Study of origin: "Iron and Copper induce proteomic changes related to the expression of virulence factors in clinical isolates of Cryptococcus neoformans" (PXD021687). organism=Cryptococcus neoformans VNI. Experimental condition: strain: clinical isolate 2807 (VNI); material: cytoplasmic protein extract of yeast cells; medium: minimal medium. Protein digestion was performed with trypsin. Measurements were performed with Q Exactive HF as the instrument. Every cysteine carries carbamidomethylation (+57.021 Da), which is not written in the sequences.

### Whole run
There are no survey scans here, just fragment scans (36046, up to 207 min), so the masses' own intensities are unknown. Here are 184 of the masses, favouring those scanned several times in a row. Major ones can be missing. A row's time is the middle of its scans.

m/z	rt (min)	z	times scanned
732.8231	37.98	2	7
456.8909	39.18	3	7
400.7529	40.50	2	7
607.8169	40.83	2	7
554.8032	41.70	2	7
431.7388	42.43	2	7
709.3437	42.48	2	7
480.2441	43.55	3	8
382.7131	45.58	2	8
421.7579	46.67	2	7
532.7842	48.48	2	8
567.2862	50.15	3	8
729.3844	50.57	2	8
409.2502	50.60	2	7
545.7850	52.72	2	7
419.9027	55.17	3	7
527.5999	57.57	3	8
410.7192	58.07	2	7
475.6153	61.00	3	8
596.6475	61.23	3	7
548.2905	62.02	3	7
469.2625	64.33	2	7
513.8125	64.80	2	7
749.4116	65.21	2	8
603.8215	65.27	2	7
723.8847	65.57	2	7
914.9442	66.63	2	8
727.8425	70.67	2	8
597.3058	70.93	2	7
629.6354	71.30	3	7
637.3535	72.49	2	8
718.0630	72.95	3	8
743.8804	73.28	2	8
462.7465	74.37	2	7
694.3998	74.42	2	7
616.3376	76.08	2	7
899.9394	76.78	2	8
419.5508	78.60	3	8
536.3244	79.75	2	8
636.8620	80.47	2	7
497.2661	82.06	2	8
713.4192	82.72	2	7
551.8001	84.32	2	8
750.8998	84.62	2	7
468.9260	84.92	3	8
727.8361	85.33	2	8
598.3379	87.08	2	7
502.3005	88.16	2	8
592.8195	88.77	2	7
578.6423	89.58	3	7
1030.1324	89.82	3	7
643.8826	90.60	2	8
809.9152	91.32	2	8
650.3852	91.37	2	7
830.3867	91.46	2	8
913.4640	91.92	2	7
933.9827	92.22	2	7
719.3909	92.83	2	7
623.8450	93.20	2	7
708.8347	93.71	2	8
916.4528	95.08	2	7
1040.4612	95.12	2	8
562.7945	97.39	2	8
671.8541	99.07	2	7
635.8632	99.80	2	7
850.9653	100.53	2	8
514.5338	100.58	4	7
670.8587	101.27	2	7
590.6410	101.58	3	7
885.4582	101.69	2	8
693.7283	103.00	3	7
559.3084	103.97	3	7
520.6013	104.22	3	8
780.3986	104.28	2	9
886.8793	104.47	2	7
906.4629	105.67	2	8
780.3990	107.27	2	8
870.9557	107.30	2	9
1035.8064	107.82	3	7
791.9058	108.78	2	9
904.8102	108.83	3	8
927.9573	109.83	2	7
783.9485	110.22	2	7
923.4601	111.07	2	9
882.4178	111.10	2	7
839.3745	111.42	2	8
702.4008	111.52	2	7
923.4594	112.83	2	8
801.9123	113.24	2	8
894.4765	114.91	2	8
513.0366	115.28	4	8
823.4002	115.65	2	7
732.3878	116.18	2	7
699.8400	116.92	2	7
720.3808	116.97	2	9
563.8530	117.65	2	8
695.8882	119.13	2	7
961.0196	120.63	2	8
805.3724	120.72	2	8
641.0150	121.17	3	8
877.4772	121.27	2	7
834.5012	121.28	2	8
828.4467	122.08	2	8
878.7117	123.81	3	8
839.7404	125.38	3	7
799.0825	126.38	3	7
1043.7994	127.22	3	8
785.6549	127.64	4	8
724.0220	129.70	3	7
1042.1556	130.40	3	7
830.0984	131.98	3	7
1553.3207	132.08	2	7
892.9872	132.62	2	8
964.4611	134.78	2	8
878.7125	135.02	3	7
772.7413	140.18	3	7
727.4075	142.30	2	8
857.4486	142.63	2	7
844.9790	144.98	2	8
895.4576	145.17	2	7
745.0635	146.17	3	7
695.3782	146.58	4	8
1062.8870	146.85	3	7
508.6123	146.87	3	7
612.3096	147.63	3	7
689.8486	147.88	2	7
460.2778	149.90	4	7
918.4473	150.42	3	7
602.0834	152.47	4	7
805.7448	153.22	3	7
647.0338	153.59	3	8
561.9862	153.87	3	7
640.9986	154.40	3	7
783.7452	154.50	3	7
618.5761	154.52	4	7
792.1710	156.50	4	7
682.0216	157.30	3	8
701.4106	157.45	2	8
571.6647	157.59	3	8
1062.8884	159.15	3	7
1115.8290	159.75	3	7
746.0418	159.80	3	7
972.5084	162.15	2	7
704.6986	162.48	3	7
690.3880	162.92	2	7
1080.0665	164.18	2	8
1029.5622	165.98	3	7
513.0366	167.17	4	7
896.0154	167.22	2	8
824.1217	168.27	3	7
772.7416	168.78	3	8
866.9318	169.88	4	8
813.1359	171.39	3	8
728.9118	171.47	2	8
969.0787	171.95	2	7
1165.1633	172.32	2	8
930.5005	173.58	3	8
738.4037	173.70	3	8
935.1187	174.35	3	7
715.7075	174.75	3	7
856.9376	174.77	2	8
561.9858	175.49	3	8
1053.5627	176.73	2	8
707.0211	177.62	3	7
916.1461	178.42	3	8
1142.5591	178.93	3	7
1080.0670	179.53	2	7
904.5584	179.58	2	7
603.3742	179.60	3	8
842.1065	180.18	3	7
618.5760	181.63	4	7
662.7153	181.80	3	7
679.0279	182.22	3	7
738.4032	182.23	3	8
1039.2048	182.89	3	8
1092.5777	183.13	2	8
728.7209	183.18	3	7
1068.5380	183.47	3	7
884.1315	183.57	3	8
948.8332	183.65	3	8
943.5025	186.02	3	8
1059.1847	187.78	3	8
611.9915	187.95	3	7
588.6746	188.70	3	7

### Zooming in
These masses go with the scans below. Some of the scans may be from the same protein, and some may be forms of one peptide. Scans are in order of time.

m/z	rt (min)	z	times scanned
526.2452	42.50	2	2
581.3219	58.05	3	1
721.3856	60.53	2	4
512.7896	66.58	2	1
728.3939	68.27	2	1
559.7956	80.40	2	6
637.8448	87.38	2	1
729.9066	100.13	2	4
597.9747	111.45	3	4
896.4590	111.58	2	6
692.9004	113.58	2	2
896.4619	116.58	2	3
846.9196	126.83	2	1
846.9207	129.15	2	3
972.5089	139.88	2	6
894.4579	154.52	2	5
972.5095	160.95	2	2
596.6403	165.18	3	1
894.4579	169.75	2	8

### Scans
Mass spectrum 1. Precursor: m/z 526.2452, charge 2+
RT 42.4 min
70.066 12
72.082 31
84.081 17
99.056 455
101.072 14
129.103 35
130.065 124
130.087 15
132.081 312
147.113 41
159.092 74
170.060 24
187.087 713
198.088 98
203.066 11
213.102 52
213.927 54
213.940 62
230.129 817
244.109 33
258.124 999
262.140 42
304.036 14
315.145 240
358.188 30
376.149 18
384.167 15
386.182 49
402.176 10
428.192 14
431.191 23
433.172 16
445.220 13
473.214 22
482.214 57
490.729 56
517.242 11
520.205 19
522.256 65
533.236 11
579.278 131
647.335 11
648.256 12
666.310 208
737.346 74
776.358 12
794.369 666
Matched peaks: 147.113 = y1+, 262.140 = y2+, 522.256 = y4+, 579.278 = y5+, 666.310 = y6+, 737.346 = y7+, 794.369 = y8+, 490.729 = y9++, 258.124 = b2+, 315.145 = b3+, 386.182 = b4+, 473.214 = b5+, 129.103 = y1-H2O+, 130.087 = y1-NH3+, 776.358 = y8-H2O+, 482.214 = y9-NH3++, 230.129 = a2+, 358.188 = a4+, 445.220 = a5+, 517.242 = prec-H2O++, 244.109 = int WG, 376.149 = int PYD, 402.176 = int WGAS, 433.172 = int GPYD, 70.066 = P immonium, 84.081 = K-NH3 immonium, 159.092 = W immonium
First choice: AWGASGPYDK
Confidence: 99%
Close rivals: -
Source protein: Transketolase (CNAG_07445, J9VL23)

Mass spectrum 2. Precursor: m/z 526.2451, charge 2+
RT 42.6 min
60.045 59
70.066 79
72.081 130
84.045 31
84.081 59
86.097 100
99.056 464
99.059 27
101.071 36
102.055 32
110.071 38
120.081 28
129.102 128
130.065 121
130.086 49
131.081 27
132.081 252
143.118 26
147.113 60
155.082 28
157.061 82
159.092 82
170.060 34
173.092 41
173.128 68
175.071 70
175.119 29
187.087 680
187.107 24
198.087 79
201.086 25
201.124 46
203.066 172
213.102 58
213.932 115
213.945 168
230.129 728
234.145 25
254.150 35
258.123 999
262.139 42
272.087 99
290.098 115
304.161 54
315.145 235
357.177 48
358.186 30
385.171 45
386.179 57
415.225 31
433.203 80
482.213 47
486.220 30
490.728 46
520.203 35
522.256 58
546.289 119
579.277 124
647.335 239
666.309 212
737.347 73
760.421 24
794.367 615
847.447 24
Same precursor as scan 1 and at about the same time. Shared peaks include that scan's y1+, y2+, y4+, y5+, y6+, y7+, y8+ and y9++.
Matched peaks: 147.113 = y1+, 262.139 = y2+, 522.256 = y4+, 579.277 = y5+, 666.309 = y6+, 737.347 = y7+, 794.367 = y8+, 490.728 = y9++, 258.123 = b2+, 315.145 = b3+, 386.179 = b4+, 129.102 = y1-H2O+, 130.086 = y1-NH3+, 482.213 = y9-NH3++, 230.129 = a2+, 358.186 = a4+, 155.082 = int GP, 60.045 = S immonium, 70.066 = P immonium, 84.081 = K-NH3 immonium, 159.092 = W immonium
First choice: AWGASGPYDK
Confidence: 99%
Close rivals: -
Source protein: Transketolase (CNAG_07445, J9VL23)

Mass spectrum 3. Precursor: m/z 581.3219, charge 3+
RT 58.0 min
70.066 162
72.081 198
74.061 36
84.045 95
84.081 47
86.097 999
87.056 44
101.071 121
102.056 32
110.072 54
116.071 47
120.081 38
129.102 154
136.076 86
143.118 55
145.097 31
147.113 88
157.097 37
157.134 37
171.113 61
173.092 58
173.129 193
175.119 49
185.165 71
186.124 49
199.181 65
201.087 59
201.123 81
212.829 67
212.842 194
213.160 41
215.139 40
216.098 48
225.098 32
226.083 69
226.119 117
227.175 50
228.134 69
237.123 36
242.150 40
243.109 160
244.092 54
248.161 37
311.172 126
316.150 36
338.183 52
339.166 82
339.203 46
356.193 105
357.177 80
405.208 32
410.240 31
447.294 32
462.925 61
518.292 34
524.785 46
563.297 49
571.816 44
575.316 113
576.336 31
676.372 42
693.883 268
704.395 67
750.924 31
Matched peaks: 147.113 = y1+, 74.061 = y1++, 248.161 = y2+, 447.294 = y4+, 576.336 = y5+, 524.785 = y10++, 693.883 = y13++, 462.925 = y13+++, 243.109 = b2+, 356.193 = b3+, 129.102 = y1-H2O+, 116.071 = y2-NH3++, 225.098 = b2-H2O+, 226.083 = b2-NH3+, 338.183 = b3-H2O+, 339.166 = b3-NH3+, 563.297 = b5-H2O+, 676.372 = b6-H2O+, 101.071 = a1+, 575.316 = prec-H2O+++, 145.097 = int AT-CO, 173.092 = int AT, 173.129 = int SI-CO, 201.123 = int SI, 226.119 = int PQ, 228.134 = int NL, 242.150 = int QL, 339.203 = int LPQ, 410.240 = int PQLA, 70.066 = P immonium, 84.045 = E-H2O immonium, 84.081 = K-NH3 immonium, 86.097 = L/I immonium, 87.056 = N immonium, 102.056 = E immonium
First choice: QNLPQLANSSIEKATK
Confidence: 90%
Close rivals: -
Source protein: Transketolase (CNAG_07445, J9VL23)

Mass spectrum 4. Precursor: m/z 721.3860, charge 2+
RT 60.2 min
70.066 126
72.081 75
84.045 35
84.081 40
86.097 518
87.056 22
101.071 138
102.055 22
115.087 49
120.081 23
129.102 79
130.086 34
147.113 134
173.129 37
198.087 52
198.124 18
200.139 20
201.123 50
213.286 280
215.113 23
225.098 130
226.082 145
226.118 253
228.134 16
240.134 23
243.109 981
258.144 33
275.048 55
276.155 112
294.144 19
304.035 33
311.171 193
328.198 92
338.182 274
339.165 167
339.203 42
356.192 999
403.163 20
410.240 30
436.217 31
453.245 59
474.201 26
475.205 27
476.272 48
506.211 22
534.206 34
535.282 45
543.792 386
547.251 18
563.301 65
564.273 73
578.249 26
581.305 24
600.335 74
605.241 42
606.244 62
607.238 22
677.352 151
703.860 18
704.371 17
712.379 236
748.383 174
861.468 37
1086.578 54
Relative to scan 3, the neutral mass is about 300.19 Da lighter. Recurring here: that scan's b2+, b3+ and y1+. Moved by the same mass, divided by the ion's charge: that scan's y5+ to 276.155 (y2+ here), y13++ to 543.792 (y10++ here).
Matched peaks: 147.113 = y1+, 276.155 = y2+, 476.272 = y4+, 563.301 = y5+, 677.352 = y6+, 748.383 = y7+, 861.468 = y8+, 1086.578 = y10+, 543.792 = y10++, 600.335 = y11++, 243.109 = b2+, 356.192 = b3+, 453.245 = b4+, 581.305 = b5+, 129.102 = y1-H2O+, 130.086 = y1-NH3+, 258.144 = y2-H2O+, 535.282 = y10-NH3++, 225.098 = b2-H2O+, 226.082 = b2-NH3+, 338.182 = b3-H2O+, 339.165 = b3-NH3+, 436.217 = b4-NH3+, 564.273 = b5-NH3+, 101.071 = a1+, 215.113 = a2+, 328.198 = a3+, 712.379 = prec-H2O++, 173.129 = int SI-CO, 198.124 = int PQ-CO, 200.139 = int NL-CO, 201.123 = int SI, 226.118 = int PQ, 228.134 = int NL, 339.203 = int LPQ, 410.240 = int PQLA, 70.066 = P immonium, 84.045 = E-H2O immonium, 84.081 = K-NH3 immonium, 86.097 = L/I immonium, 87.056 = N immonium, 102.055 = E immonium
First choice: QNLPQLANSSIEK
Confidence: 99%
Close rivals: -
Source protein: Transketolase (CNAG_07445, J9VL23)

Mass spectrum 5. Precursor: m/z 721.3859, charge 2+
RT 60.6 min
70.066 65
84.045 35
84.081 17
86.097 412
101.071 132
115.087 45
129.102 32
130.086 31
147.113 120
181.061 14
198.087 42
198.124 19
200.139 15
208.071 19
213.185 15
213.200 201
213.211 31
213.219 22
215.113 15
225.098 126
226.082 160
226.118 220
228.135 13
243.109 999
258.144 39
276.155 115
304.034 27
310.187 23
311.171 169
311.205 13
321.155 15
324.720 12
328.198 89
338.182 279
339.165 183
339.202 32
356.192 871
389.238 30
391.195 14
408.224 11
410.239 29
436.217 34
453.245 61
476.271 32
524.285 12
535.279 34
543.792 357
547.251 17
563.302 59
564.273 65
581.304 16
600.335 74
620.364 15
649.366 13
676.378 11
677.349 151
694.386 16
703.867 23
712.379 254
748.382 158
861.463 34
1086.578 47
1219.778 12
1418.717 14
Same precursor as scan 4 and at about the same time. The peaks in common include scan 4's y4+, y5+, y6+, y7+, y8+, y10+, y10++ and y11++.
Matched peaks: 147.113 = y1+, 276.155 = y2+, 389.238 = y3+, 476.271 = y4+, 563.302 = y5+, 677.349 = y6+, 748.382 = y7+, 861.463 = y8+, 1086.578 = y10+, 543.792 = y10++, 600.335 = y11++, 243.109 = b2+, 356.192 = b3+, 453.245 = b4+, 581.304 = b5+, 694.386 = b6+, 129.102 = y1-H2O+, 130.086 = y1-NH3+, 258.144 = y2-H2O+, 535.279 = y10-NH3++, 225.098 = b2-H2O+, 226.082 = b2-NH3+, 338.182 = b3-H2O+, 339.165 = b3-NH3+, 436.217 = b4-NH3+, 564.273 = b5-NH3+, 676.378 = b6-H2O+, 101.071 = a1+, 215.113 = a2+, 328.198 = a3+, 712.379 = prec-H2O++, 198.124 = int PQ-CO, 200.139 = int NL-CO, 226.118 = int PQ, 228.135 = int NL, 339.202 = int LPQ, 410.239 = int PQLA, 524.285 = int PQLAN, 70.066 = P immonium, 84.045 = E-H2O immonium, 84.081 = K-NH3 immonium, 86.097 = L/I immonium
First choice: QNLPQLANSSIEK
Confidence: 99%
Close rivals: -
Source protein: Transketolase (CNAG_07445, J9VL23)

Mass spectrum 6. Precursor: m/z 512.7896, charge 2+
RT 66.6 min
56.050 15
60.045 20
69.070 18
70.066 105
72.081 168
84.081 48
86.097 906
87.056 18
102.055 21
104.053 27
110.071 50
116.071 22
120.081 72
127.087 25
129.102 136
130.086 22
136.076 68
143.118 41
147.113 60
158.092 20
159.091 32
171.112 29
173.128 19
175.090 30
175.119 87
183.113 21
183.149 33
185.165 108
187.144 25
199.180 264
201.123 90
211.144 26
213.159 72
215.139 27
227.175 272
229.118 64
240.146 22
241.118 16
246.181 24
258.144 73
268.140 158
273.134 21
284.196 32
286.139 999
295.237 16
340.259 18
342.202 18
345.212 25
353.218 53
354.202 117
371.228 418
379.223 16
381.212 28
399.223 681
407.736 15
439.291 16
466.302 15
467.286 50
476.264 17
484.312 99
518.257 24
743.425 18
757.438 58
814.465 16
Matched peaks: -
First choice: unidentified

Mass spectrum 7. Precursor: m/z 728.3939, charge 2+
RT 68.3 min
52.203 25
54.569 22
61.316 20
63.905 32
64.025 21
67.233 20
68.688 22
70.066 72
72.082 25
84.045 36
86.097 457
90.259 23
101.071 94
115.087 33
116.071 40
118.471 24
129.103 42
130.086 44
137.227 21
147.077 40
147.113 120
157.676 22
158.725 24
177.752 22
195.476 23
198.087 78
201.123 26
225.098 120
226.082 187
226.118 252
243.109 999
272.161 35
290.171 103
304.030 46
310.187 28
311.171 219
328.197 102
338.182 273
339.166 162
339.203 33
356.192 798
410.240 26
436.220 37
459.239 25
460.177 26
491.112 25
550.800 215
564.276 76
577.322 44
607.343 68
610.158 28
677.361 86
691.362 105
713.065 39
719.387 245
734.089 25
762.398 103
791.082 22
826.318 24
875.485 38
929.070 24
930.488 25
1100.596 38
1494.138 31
Against scan 4, this peptide measures about 14.02 Da heavier. Shared peaks include scan 4's b2+, b3+ and y1+. Moved by the same mass: that scan's y2+ to 290.171, y5+ to 577.322, y6+ to 691.362, y7+ to 762.398, y8+ to 875.485.
Matched peaks: 147.113 = y1+, 290.171 = y2+, 577.322 = y5+, 691.362 = y6+, 762.398 = y7+, 875.485 = y8+, 1100.596 = y10+, 550.800 = y10++, 607.343 = y11++, 243.109 = b2+, 356.192 = b3+, 129.103 = y1-H2O+, 130.086 = y1-NH3+, 272.161 = y2-H2O+, 225.098 = b2-H2O+, 226.082 = b2-NH3+, 338.182 = b3-H2O+, 339.166 = b3-NH3+, 436.220 = b4-NH3+, 564.276 = b5-NH3+, 677.361 = b6-NH3+, 101.071 = a1+, 328.197 = a3+, 719.387 = prec-H2O++, 201.123 = int SI, 226.118 = int PQ, 339.203 = int LPQ, 410.240 = int PQLA, 70.066 = P immonium, 84.045 = Q-NH3 immonium, 86.097 = L/I immonium
First choice: QNLPQLANSSIE(me)K
Confidence: 90%
Close rivals: -
Source protein: Transketolase (CNAG_07445, J9VL23)

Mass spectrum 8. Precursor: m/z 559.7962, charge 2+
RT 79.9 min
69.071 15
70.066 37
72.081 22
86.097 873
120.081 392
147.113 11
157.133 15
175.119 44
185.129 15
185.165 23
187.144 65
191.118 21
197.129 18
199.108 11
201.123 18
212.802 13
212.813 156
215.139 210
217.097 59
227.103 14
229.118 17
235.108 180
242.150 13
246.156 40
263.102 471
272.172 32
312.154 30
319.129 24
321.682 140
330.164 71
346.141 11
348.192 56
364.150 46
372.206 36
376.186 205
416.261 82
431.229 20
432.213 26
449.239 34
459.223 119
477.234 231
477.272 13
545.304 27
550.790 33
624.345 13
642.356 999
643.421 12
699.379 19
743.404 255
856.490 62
Matched peaks: 175.119 = y1+, 246.156 = y2+, 416.261 = y4+, 545.304 = y5+, 642.356 = y6+, 321.682 = y6++, 743.404 = y7+, 372.206 = y7++, 856.490 = y8+, 263.102 = b2+, 376.186 = b3+, 477.234 = b4+, 624.345 = y6-H2O+, 459.223 = b4-H2O+, 235.108 = a2+, 348.192 = a3+, 449.239 = a4+, 550.790 = prec-H2O++, 157.133 = int IA-CO, 185.129 = int IA, 187.144 = int IT-CO, 197.129 = int IT-H2O, 199.108 = int TP, 201.123 = int DI-CO, 215.139 = int IT, 227.103 = int PE, 229.118 = int DI, 242.150 = int GIA, 312.154 = int DIT-H2O, 330.164 = int DIT, 70.066 = P immonium, 86.097 = L/I immonium, 120.081 = F immonium
First choice: FDITPEGIAR
Confidence: 99%
Close rivals: -
Source protein: Transketolase (CNAG_07445, J9VL23)

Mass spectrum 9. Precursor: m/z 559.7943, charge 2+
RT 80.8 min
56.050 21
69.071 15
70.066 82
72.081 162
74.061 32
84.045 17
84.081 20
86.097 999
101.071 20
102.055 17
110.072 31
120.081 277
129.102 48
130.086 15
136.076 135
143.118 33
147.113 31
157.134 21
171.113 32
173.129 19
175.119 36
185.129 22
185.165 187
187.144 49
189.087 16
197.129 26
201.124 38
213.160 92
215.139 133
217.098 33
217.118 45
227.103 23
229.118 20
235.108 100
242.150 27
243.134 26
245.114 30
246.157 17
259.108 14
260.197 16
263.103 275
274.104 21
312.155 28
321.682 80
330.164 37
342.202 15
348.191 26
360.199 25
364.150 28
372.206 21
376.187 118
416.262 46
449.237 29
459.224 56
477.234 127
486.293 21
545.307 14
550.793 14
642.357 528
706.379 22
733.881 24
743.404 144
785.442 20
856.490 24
The same precursor as scan 8. Recurring here: that scan's y2+, y4+, y5+, y6+, y6++, y7+, y7++ and y8+.
Matched peaks: 175.119 = y1+, 246.157 = y2+, 416.262 = y4+, 545.307 = y5+, 642.357 = y6+, 321.682 = y6++, 743.404 = y7+, 372.206 = y7++, 856.490 = y8+, 263.103 = b2+, 376.187 = b3+, 477.234 = b4+, 459.224 = b4-H2O+, 235.108 = a2+, 348.191 = a3+, 449.237 = a4+, 550.793 = prec-H2O++, 143.118 = int GI-CO, 157.134 = int IA-CO, 171.113 = int GI, 185.129 = int IA, 187.144 = int IT-CO, 197.129 = int IT-H2O, 201.124 = int DI-CO, 215.139 = int IT, 227.103 = int PE, 229.118 = int DI, 242.150 = int GIA, 312.155 = int DIT-H2O, 330.164 = int DIT, 70.066 = P immonium, 74.061 = T immonium, 84.045 = E-H2O immonium, 86.097 = L/I immonium, 102.055 = E immonium, 120.081 = F immonium
First choice: FDITPEGIAR
Confidence: 99%
Close rivals: -
Source protein: Transketolase (CNAG_07445, J9VL23)

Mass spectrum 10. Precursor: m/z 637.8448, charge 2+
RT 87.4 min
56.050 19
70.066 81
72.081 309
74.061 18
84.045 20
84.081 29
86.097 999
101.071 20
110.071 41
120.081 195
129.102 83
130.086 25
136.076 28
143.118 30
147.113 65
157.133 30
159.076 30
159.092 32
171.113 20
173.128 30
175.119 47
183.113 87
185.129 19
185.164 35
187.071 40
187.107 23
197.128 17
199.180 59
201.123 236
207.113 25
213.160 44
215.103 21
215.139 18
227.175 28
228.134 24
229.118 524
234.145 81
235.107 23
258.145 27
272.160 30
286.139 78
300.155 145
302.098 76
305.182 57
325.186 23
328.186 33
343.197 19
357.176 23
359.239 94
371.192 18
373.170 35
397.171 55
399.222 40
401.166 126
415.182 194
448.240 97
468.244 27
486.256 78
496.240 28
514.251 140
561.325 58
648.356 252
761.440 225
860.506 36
Matched peaks: -
First choice: no reliable match

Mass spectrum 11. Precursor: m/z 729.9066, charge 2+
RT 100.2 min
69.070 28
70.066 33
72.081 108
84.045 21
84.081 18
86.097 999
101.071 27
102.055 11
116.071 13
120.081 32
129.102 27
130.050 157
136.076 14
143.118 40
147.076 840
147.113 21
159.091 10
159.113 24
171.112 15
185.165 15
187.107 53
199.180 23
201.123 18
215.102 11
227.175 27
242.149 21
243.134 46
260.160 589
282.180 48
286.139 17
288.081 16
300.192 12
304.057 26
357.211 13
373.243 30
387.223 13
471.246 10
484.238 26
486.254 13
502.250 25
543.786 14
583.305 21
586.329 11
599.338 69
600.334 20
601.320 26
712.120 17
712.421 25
Matched peaks: -
First choice: unidentified

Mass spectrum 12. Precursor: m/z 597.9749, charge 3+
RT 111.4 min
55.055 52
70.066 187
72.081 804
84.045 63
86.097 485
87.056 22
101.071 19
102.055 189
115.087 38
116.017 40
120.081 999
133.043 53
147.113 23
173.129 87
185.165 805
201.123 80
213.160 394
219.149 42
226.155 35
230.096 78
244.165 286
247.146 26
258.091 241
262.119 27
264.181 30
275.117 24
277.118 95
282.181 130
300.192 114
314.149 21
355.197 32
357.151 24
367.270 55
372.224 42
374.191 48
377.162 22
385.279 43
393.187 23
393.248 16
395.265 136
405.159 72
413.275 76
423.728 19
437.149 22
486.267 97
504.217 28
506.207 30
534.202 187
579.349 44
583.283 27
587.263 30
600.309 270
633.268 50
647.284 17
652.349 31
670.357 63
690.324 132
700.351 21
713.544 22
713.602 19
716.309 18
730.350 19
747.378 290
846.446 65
Matched peaks: 147.113 = y1+, 244.165 = y2+, 372.224 = y3+, 486.267 = y4+, 600.309 = y5+, 747.378 = y6+, 374.191 = y6++, 846.446 = y7+, 423.728 = y7++, 690.324 = y11++, 213.160 = b2+, 300.192 = b3+, 413.275 = b4+, 670.357 = b6+, 226.155 = y2-H2O+, 355.197 = y3-NH3+, 583.283 = y5-NH3+, 730.350 = y6-NH3+, 282.181 = b3-H2O+, 395.265 = b4-H2O+, 652.349 = b6-H2O+, 185.165 = a2+, 385.279 = a4+, 173.129 = int SL-CO, 201.123 = int SL, 219.149 = int VF-CO, 230.096 = int PC-CO, 247.146 = int VF, 258.091 = int PC, 262.119 = int FN, 277.118 = int FE, 357.151 = int NNQ, 405.159 = int PCF, 437.149 = int CFE, 504.217 = int FNNQ, 534.202 = int PCFE, 633.268 = int PCFEV, 70.066 = P immonium, 72.081 = V immonium, 84.045 = E-H2O immonium, 86.097 = L/I immonium, 87.056 = N immonium, 101.071 = Q immonium, 102.055 = E immonium, 120.081 = F immonium, 133.043 = C(cam) immonium
First choice: LVSLPCFEVFNNQPK
Confidence: 99%
Close rivals: -
Source protein: Transketolase (CNAG_07445, J9VL23)

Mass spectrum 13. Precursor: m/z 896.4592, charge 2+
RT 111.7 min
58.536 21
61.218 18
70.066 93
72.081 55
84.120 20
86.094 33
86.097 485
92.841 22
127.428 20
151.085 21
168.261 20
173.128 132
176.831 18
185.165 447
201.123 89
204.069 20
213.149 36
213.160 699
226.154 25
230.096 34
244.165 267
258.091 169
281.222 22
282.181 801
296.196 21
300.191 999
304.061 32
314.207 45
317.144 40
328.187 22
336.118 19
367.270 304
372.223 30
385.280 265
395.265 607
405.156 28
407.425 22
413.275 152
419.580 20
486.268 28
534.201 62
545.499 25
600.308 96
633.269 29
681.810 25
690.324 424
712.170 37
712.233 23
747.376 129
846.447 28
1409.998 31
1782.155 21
The same neutral mass as scan 12, at another charge and at about the same time. The peaks in common include that scan's b4+, y2+, y3+, y4+, y5+, y6+, y7+ and y11++.
Matched peaks: 244.165 = y2+, 372.223 = y3+, 486.268 = y4+, 600.308 = y5+, 747.376 = y6+, 846.447 = y7+, 690.324 = y11++, 213.160 = b2+, 300.191 = b3+, 413.275 = b4+, 226.154 = y2-H2O+, 681.810 = y11-NH3++, 282.181 = b3-H2O+, 395.265 = b4-H2O+, 185.165 = a2+, 385.280 = a4+, 173.128 = int SL-CO, 201.123 = int SL, 230.096 = int PC-CO, 258.091 = int PC, 405.156 = int PCF, 534.201 = int PCFE, 633.269 = int PCFEV, 70.066 = P immonium, 72.081 = V immonium, 86.097 = L/I immonium
First choice: LVSLPCFEVFNNQPK
Confidence: 99%
Close rivals: -
Source protein: Transketolase (CNAG_07445, J9VL23)

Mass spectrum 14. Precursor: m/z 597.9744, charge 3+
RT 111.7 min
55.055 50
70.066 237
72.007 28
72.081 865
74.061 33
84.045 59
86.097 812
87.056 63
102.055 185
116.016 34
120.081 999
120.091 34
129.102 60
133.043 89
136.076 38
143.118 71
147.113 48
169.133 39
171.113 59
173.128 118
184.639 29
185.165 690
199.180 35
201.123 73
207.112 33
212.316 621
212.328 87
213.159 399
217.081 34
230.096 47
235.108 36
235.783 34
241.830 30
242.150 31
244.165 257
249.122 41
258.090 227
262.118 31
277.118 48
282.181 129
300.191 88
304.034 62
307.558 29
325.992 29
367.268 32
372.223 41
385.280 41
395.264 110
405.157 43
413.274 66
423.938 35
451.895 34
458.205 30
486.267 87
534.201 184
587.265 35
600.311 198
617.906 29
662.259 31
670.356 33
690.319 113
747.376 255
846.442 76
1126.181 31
The same precursor as scan 12 and at about the same time. The peaks in common include that scan's y1+, y2+, y3+, y4+, y5+, y6+, y7+ and y11++.
Matched peaks: 147.113 = y1+, 74.061 = y1++, 244.165 = y2+, 372.223 = y3+, 486.267 = y4+, 600.311 = y5+, 747.376 = y6+, 846.442 = y7+, 690.319 = y11++, 213.159 = b2+, 300.191 = b3+, 413.274 = b4+, 670.356 = b6+, 129.102 = y1-H2O+, 282.181 = b3-H2O+, 395.264 = b4-H2O+, 185.165 = a2+, 385.280 = a4+, 173.128 = int SL-CO, 201.123 = int SL, 230.096 = int PC-CO, 249.122 = int FE-CO, 258.090 = int PC, 262.118 = int FN, 277.118 = int FE, 405.157 = int PCF, 458.205 = int SLPC, 534.201 = int PCFE, 70.066 = P immonium, 72.081 = V immonium, 84.045 = E-H2O immonium, 86.097 = L/I immonium, 87.056 = N immonium, 102.055 = E immonium, 120.081 = F immonium, 133.043 = C(cam) immonium
First choice: LVSLPCFEVFNNQPK
Confidence: 99%
Close rivals: -
Source protein: Transketolase (CNAG_07445, J9VL23)

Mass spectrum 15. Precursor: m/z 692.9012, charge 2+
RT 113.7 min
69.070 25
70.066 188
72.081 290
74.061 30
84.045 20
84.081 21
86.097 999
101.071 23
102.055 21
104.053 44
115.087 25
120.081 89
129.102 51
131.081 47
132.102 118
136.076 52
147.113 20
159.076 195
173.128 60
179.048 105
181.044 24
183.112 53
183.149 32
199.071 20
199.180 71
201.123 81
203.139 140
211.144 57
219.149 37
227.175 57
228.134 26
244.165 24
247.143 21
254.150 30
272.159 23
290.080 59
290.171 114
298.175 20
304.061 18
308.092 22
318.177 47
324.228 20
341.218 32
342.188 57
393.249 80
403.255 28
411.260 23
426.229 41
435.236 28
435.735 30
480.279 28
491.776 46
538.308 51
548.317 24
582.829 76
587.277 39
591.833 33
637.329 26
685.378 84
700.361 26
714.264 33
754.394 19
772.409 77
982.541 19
Matched peaks: 132.102 = y1+, 203.139 = y2+, 290.171 = y3+, 403.255 = y4+, 342.188 = b3+, 538.308 = b5+, 685.378 = b6+, 772.409 = b7+, 435.236 = b8++, 982.541 = b9+, 491.776 = b9++, 548.317 = b10++, 591.833 = b11++, 272.159 = y3-H2O+, 754.394 = b7-H2O+, 426.229 = b8-H2O++, 582.829 = b11-H2O++, 131.081 = int SA-CO, 159.076 = int SA, 173.128 = int IS-CO, 183.112 = int IS-H2O, 183.149 = int PL-CO, 199.180 = int LI-CO, 201.123 = int IS, 211.144 = int PL, 219.149 = int VF-CO, 227.175 = int LI, 247.143 = int VF, 298.175 = int SPL, 324.228 = int PLI, 411.260 = int SPLI, 70.066 = P immonium, 72.081 = V immonium, 84.045 = Q-NH3 immonium, 86.097 = L/I immonium, 101.071 = Q immonium, 120.081 = F immonium, 435.735 = b8++ isotope
First choice: RGQPVFSPLISAL
Confidence: 99%
Close rivals: -
Source protein: Transketolase (CNAG_07445, J9VL23)

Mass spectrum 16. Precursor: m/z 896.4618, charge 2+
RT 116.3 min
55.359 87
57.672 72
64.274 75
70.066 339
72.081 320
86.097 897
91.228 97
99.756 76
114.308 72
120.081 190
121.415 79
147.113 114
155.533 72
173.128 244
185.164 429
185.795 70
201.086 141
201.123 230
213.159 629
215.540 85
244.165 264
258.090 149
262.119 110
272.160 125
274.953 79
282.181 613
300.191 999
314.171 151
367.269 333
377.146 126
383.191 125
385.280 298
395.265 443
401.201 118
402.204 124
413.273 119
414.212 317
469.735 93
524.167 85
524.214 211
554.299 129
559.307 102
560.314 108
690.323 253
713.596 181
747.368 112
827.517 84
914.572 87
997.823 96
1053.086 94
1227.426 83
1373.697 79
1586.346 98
The same precursor as scan 13, but 5 min later. Recurring here: that scan's b2+, b3+, b4+, y2+ and y11++.
Matched peaks: 147.113 = y1+, 244.165 = y2+, 690.323 = y11++, 213.159 = b2+, 300.191 = b3+, 413.273 = b4+, 282.181 = b3-H2O+, 395.265 = b4-H2O+, 185.164 = a2+, 385.280 = a4+, 173.128 = int SL-CO, 201.123 = int SL, 258.090 = int PC, 262.119 = int FN, 70.066 = P immonium, 72.081 = V immonium, 86.097 = L/I immonium, 120.081 = F immonium
First choice: LVSLPCFEVFNNQPK
Confidence: 90%
Close rivals: -
Source protein: Transketolase (CNAG_07445, J9VL23)

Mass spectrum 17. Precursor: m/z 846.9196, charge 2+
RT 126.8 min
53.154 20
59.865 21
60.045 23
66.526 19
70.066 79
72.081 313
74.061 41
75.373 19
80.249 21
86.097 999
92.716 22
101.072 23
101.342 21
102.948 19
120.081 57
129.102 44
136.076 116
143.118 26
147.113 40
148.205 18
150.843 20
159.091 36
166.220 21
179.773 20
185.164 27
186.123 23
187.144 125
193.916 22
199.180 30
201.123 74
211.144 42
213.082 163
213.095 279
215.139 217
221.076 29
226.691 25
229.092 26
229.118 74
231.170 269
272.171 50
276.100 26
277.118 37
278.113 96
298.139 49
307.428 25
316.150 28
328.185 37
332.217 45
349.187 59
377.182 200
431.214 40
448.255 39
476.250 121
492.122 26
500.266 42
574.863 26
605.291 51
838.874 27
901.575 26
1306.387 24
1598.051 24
Matched peaks: 231.170 = y2+, 332.217 = y3+, 278.113 = b3+, 377.182 = b4+, 476.250 = b5+, 605.291 = b6+, 349.187 = a4+, 448.255 = a5+, 187.144 = int TL-CO, 201.123 = int VT, 215.139 = int TL, 229.118 = int VE, 298.139 = int DVT-H2O, 316.150 = int DVT, 328.185 = int VVE, 72.081 = V immonium, 74.061 = T immonium, 86.097 = L/I immonium, 136.076 = Y immonium
First choice: GGYVVEEVENADVTLV
Confidence: 85%
Close rivals: -
Source protein: Transketolase (CNAG_07445, J9VL23)

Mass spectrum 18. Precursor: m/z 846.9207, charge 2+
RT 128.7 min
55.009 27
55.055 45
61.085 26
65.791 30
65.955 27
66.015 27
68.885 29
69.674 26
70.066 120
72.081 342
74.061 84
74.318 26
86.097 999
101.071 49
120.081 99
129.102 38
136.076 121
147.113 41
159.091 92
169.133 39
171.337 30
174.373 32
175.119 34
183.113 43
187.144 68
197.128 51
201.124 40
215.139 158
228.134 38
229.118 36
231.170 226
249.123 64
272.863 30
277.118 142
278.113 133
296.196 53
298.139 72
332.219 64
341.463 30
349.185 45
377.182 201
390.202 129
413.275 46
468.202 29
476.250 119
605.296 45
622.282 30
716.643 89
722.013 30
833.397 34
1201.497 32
Same precursor as scan 17, but 2 min later. The peaks in common include scan 17's b3+, b4+, b5+, b6+, y2+ and y3+.
Matched peaks: 231.170 = y2+, 332.219 = y3+, 278.113 = b3+, 377.182 = b4+, 476.250 = b5+, 605.296 = b6+, 833.397 = b8+, 413.275 = y4-H2O+, 349.185 = a4+, 183.113 = int VT-H2O, 187.144 = int TL-CO, 197.128 = int TL-H2O, 201.124 = int VT, 215.139 = int TL, 229.118 = int VE, 72.081 = V immonium, 74.061 = T immonium, 86.097 = L/I immonium, 136.076 = Y immonium
First choice: GGYVVEEVENADVTLV
Confidence: 90%
Close rivals: -
Source protein: Transketolase (CNAG_07445, J9VL23)

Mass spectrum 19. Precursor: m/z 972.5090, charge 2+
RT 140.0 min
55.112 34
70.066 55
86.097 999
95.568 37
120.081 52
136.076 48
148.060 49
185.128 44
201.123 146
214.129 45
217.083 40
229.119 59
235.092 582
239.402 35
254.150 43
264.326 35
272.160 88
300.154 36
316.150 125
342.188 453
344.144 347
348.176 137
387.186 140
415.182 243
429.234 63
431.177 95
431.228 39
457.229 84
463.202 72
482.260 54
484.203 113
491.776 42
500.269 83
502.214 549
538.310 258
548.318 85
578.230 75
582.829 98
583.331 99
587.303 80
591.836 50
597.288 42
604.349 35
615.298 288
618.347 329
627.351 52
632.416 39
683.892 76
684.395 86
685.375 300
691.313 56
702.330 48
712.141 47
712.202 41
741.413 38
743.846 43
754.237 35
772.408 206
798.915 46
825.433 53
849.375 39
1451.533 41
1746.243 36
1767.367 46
Relative to scan 15, this peptide measures about 559.22 Da heavier. Recurring here: that scan's b3+, b5+, b6+, b7+, b9++, b10++ and b11++. Shifted by that mass: scan 15's y1+ to 691.313 (y6+ here), y3+ to 849.375 (y8+ here).
Matched peaks: 148.060 = y1+, 235.092 = y2+, 348.176 = y3+, 463.202 = y4+, 578.230 = y5+, 691.313 = y6+, 849.375 = y8+, 214.129 = b2+, 342.188 = b3+, 538.310 = b5+, 685.375 = b6+, 772.408 = b7+, 491.776 = b9++, 548.318 = b10++, 591.836 = b11++, 627.351 = b12++, 683.892 = b13++, 741.413 = b14++, 798.915 = b15++, 217.083 = y2-H2O+, 582.829 = b11-H2O++, 618.347 = b12-H2O++, 185.128 = int AL, 201.123 = int IS, 229.119 = int LD, 254.150 = int ISA-H2O, 272.160 = int ISA, 300.154 = int ALD, 316.150 = int DIS, 344.144 = int LDD, 387.186 = int SALD, 415.182 = int ALDD, 431.177 = int DDIS, 431.228 = int PVFS, 457.229 = int LDDI, 70.066 = P immonium, 86.097 = L/I immonium, 120.081 = F immonium, 583.331 = b11-H2O++ isotope, 684.395 = b13++ isotope
First choice: RGQPVFSPLISALDDISE
Confidence: 99%
Close rivals: -
Source protein: Transketolase (CNAG_07445, J9VL23)

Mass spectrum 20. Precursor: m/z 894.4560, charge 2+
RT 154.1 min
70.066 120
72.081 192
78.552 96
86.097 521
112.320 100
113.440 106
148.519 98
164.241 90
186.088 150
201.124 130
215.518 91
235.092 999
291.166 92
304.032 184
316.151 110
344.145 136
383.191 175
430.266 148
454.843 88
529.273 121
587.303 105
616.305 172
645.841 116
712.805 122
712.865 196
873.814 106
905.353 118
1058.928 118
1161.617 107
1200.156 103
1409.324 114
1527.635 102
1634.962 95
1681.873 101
Against scan 19, this peptide measures about 156.11 Da lighter. Recurring here: scan 19's y2+. Moved by the same mass: scan 19's b3+ to 186.088 (b2+ here), b6+ to 529.273 (b5+ here), b7+ to 616.305 (b6+ here).
Matched peaks: 235.092 = y2+, 186.088 = b2+, 529.273 = b5+, 616.305 = b6+, 201.124 = int IS, 316.151 = int DIS, 344.145 = int LDD, 70.066 = P immonium, 72.081 = V immonium, 86.097 = L/I immonium
First choice: GQPVFSPLISALDDISE
Confidence: 90%
Close rivals: -
Source protein: Transketolase (CNAG_07445, J9VL23)

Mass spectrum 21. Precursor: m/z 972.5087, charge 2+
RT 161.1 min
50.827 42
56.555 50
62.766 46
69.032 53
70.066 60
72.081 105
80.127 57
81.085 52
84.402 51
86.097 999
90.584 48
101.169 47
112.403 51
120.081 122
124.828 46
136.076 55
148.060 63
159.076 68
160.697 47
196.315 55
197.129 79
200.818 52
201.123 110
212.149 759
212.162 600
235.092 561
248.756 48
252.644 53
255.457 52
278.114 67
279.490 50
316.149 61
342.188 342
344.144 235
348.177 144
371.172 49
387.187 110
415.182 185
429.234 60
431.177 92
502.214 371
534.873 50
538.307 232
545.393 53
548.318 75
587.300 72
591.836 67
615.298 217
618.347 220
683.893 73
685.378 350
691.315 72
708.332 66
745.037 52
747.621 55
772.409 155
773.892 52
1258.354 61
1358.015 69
The same precursor as scan 19, but 21 min later. Recurring here: that scan's b7+, b10++, b11++, b13++, y1+, y2+, y3+ and y6+.
Matched peaks: 148.060 = y1+, 235.092 = y2+, 348.177 = y3+, 691.315 = y6+, 342.188 = b3+, 538.307 = b5+, 685.378 = b6+, 772.409 = b7+, 548.318 = b10++, 591.836 = b11++, 683.893 = b13++, 618.347 = b12-H2O++, 159.076 = int SA, 197.129 = int PV, 201.123 = int IS, 316.149 = int DIS, 344.144 = int LDD, 387.187 = int SALD, 415.182 = int ALDD, 431.177 = int DDIS, 70.066 = P immonium, 72.081 = V immonium, 86.097 = L/I immonium, 120.081 = F immonium
First choice: RGQPVFSPLISALDDISE
Confidence: 99%
Close rivals: -
Source protein: Transketolase (CNAG_07445, J9VL23)

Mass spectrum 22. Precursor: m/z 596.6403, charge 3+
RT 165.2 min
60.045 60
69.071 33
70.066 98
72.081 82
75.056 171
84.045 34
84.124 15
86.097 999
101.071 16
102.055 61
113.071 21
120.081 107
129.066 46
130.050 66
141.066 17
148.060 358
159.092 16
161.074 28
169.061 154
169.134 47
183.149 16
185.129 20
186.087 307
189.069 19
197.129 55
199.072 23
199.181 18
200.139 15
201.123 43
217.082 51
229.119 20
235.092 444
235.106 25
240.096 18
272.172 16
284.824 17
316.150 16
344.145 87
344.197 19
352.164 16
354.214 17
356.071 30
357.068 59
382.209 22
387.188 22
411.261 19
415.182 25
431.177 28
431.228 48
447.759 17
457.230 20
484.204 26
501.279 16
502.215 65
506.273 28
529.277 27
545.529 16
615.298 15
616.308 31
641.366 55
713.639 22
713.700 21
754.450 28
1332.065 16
Same neutral mass as scan 20, at another charge, but 11 min later. Shared peaks include that scan's b2+, b5+, b6+ and y2+.
Matched peaks: 148.060 = y1+, 235.092 = y2+, 186.087 = b2+, 382.209 = b4+, 529.277 = b5+, 616.308 = b6+, 130.050 = y1-H2O+, 217.082 = y2-H2O+, 169.061 = b2-NH3+, 354.214 = a4+, 501.279 = a5+, 169.134 = int PV-CO, 185.129 = int AL, 197.129 = int PV, 201.123 = int IS, 229.119 = int LD, 235.106 = int FS, 316.150 = int DIS, 344.145 = int LDD, 344.197 = int PVF, 387.188 = int SALD, 411.261 = int SPLI, 415.182 = int ALDD, 431.177 = int DDIS, 431.228 = int PVFS, 457.230 = int LDDI, 641.366 = int PVFSPL, 60.045 = S immonium, 70.066 = P immonium, 72.081 = V immonium, 84.045 = E-H2O immonium, 86.097 = L/I immonium, 101.071 = Q immonium, 102.055 = E immonium, 120.081 = F immonium
First choice: GQPVFSPLISALDDISE
Confidence: 90%
Close rivals: -
Source protein: Transketolase (CNAG_07445, J9VL23)

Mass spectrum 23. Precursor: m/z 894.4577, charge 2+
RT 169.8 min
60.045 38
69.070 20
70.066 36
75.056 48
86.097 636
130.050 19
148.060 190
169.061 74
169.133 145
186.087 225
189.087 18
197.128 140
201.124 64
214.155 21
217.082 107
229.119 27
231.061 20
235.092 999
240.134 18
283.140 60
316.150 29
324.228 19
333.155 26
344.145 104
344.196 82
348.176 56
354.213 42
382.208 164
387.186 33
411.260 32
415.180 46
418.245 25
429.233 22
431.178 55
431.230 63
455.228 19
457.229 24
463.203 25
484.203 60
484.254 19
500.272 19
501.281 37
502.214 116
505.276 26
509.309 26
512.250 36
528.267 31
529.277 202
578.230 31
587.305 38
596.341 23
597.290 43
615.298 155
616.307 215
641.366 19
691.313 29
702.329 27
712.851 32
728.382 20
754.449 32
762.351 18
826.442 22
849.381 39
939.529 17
Same neutral mass as scan 22, at another charge, but 5 min later. Shared peaks include scan 22's b2+, b4+, b5+, b6+, y1+ and y2+.
Matched peaks: 148.060 = y1+, 235.092 = y2+, 348.176 = y3+, 463.203 = y4+, 578.230 = y5+, 691.313 = y6+, 762.351 = y7+, 849.381 = y8+, 186.087 = b2+, 283.140 = b3+, 382.208 = b4+, 529.277 = b5+, 616.307 = b6+, 826.442 = b8+, 939.529 = b9+, 130.050 = y1-H2O+, 217.082 = y2-H2O+, 169.061 = b2-NH3+, 512.250 = b5-NH3+, 354.213 = a4+, 501.281 = a5+, 169.133 = int PV-CO, 197.128 = int PV, 201.124 = int IS, 229.119 = int LD, 231.061 = int DD, 316.150 = int DIS, 324.228 = int PLI, 344.145 = int LDD, 344.196 = int PVF, 387.186 = int SALD, 411.260 = int SPLI, 415.180 = int ALDD, 431.178 = int DDIS, 431.230 = int PVFS, 457.229 = int LDDI, 641.366 = int PVFSPL, 60.045 = S immonium, 70.066 = P immonium, 86.097 = L/I immonium
First choice: GQPVFSPLISALDDISE
Confidence: 99%
Close rivals: -
Source protein: Transketolase (CNAG_07445, J9VL23)

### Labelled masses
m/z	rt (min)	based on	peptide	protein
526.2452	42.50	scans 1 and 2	AWGASGPYDK	Transketolase (J9VL23)
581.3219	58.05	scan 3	QNLPQLANSSIEKATK	Transketolase (J9VL23)
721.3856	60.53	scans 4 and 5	QNLPQLANSSIEK	Transketolase (J9VL23)
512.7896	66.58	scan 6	unknown	-
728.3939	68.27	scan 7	QNLPQLANSSIE(me)K	Transketolase (J9VL23)
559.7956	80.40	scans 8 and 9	FDITPEGIAR	Transketolase (J9VL23)
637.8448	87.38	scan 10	unknown	-
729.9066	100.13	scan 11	unknown	-
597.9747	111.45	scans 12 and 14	LVSLPCFEVFNNQPK	Transketolase (J9VL23)
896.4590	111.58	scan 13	LVSLPCFEVFNNQPK	Transketolase (J9VL23)
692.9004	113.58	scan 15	RGQPVFSPLISAL	Transketolase (J9VL23)
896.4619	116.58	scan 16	LVSLPCFEVFNNQPK	Transketolase (J9VL23)
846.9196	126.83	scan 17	GGYVVEEVENADVTLV	Transketolase (J9VL23)
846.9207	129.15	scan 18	GGYVVEEVENADVTLV	Transketolase (J9VL23)
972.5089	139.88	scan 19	RGQPVFSPLISALDDISE	Transketolase (J9VL23)
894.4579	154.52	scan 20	GQPVFSPLISALDDISE	Transketolase (J9VL23)
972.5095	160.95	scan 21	RGQPVFSPLISALDDISE	Transketolase (J9VL23)
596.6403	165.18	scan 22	GQPVFSPLISALDDISE	Transketolase (J9VL23)
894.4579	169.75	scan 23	GQPVFSPLISALDDISE	Transketolase (J9VL23)

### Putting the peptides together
- Scans 1, 2, 3, 4, 5, 7, 8, 9, 12, 13, 14, 15, 16, 17, 18, 19, 20, 21, 22 and 23: 9 peptides of Transketolase (CNAG_07445, J9VL23). These scans cover residues 529-560, 585-599, 635-644, 649-658 and 670-687 of its 687 residues.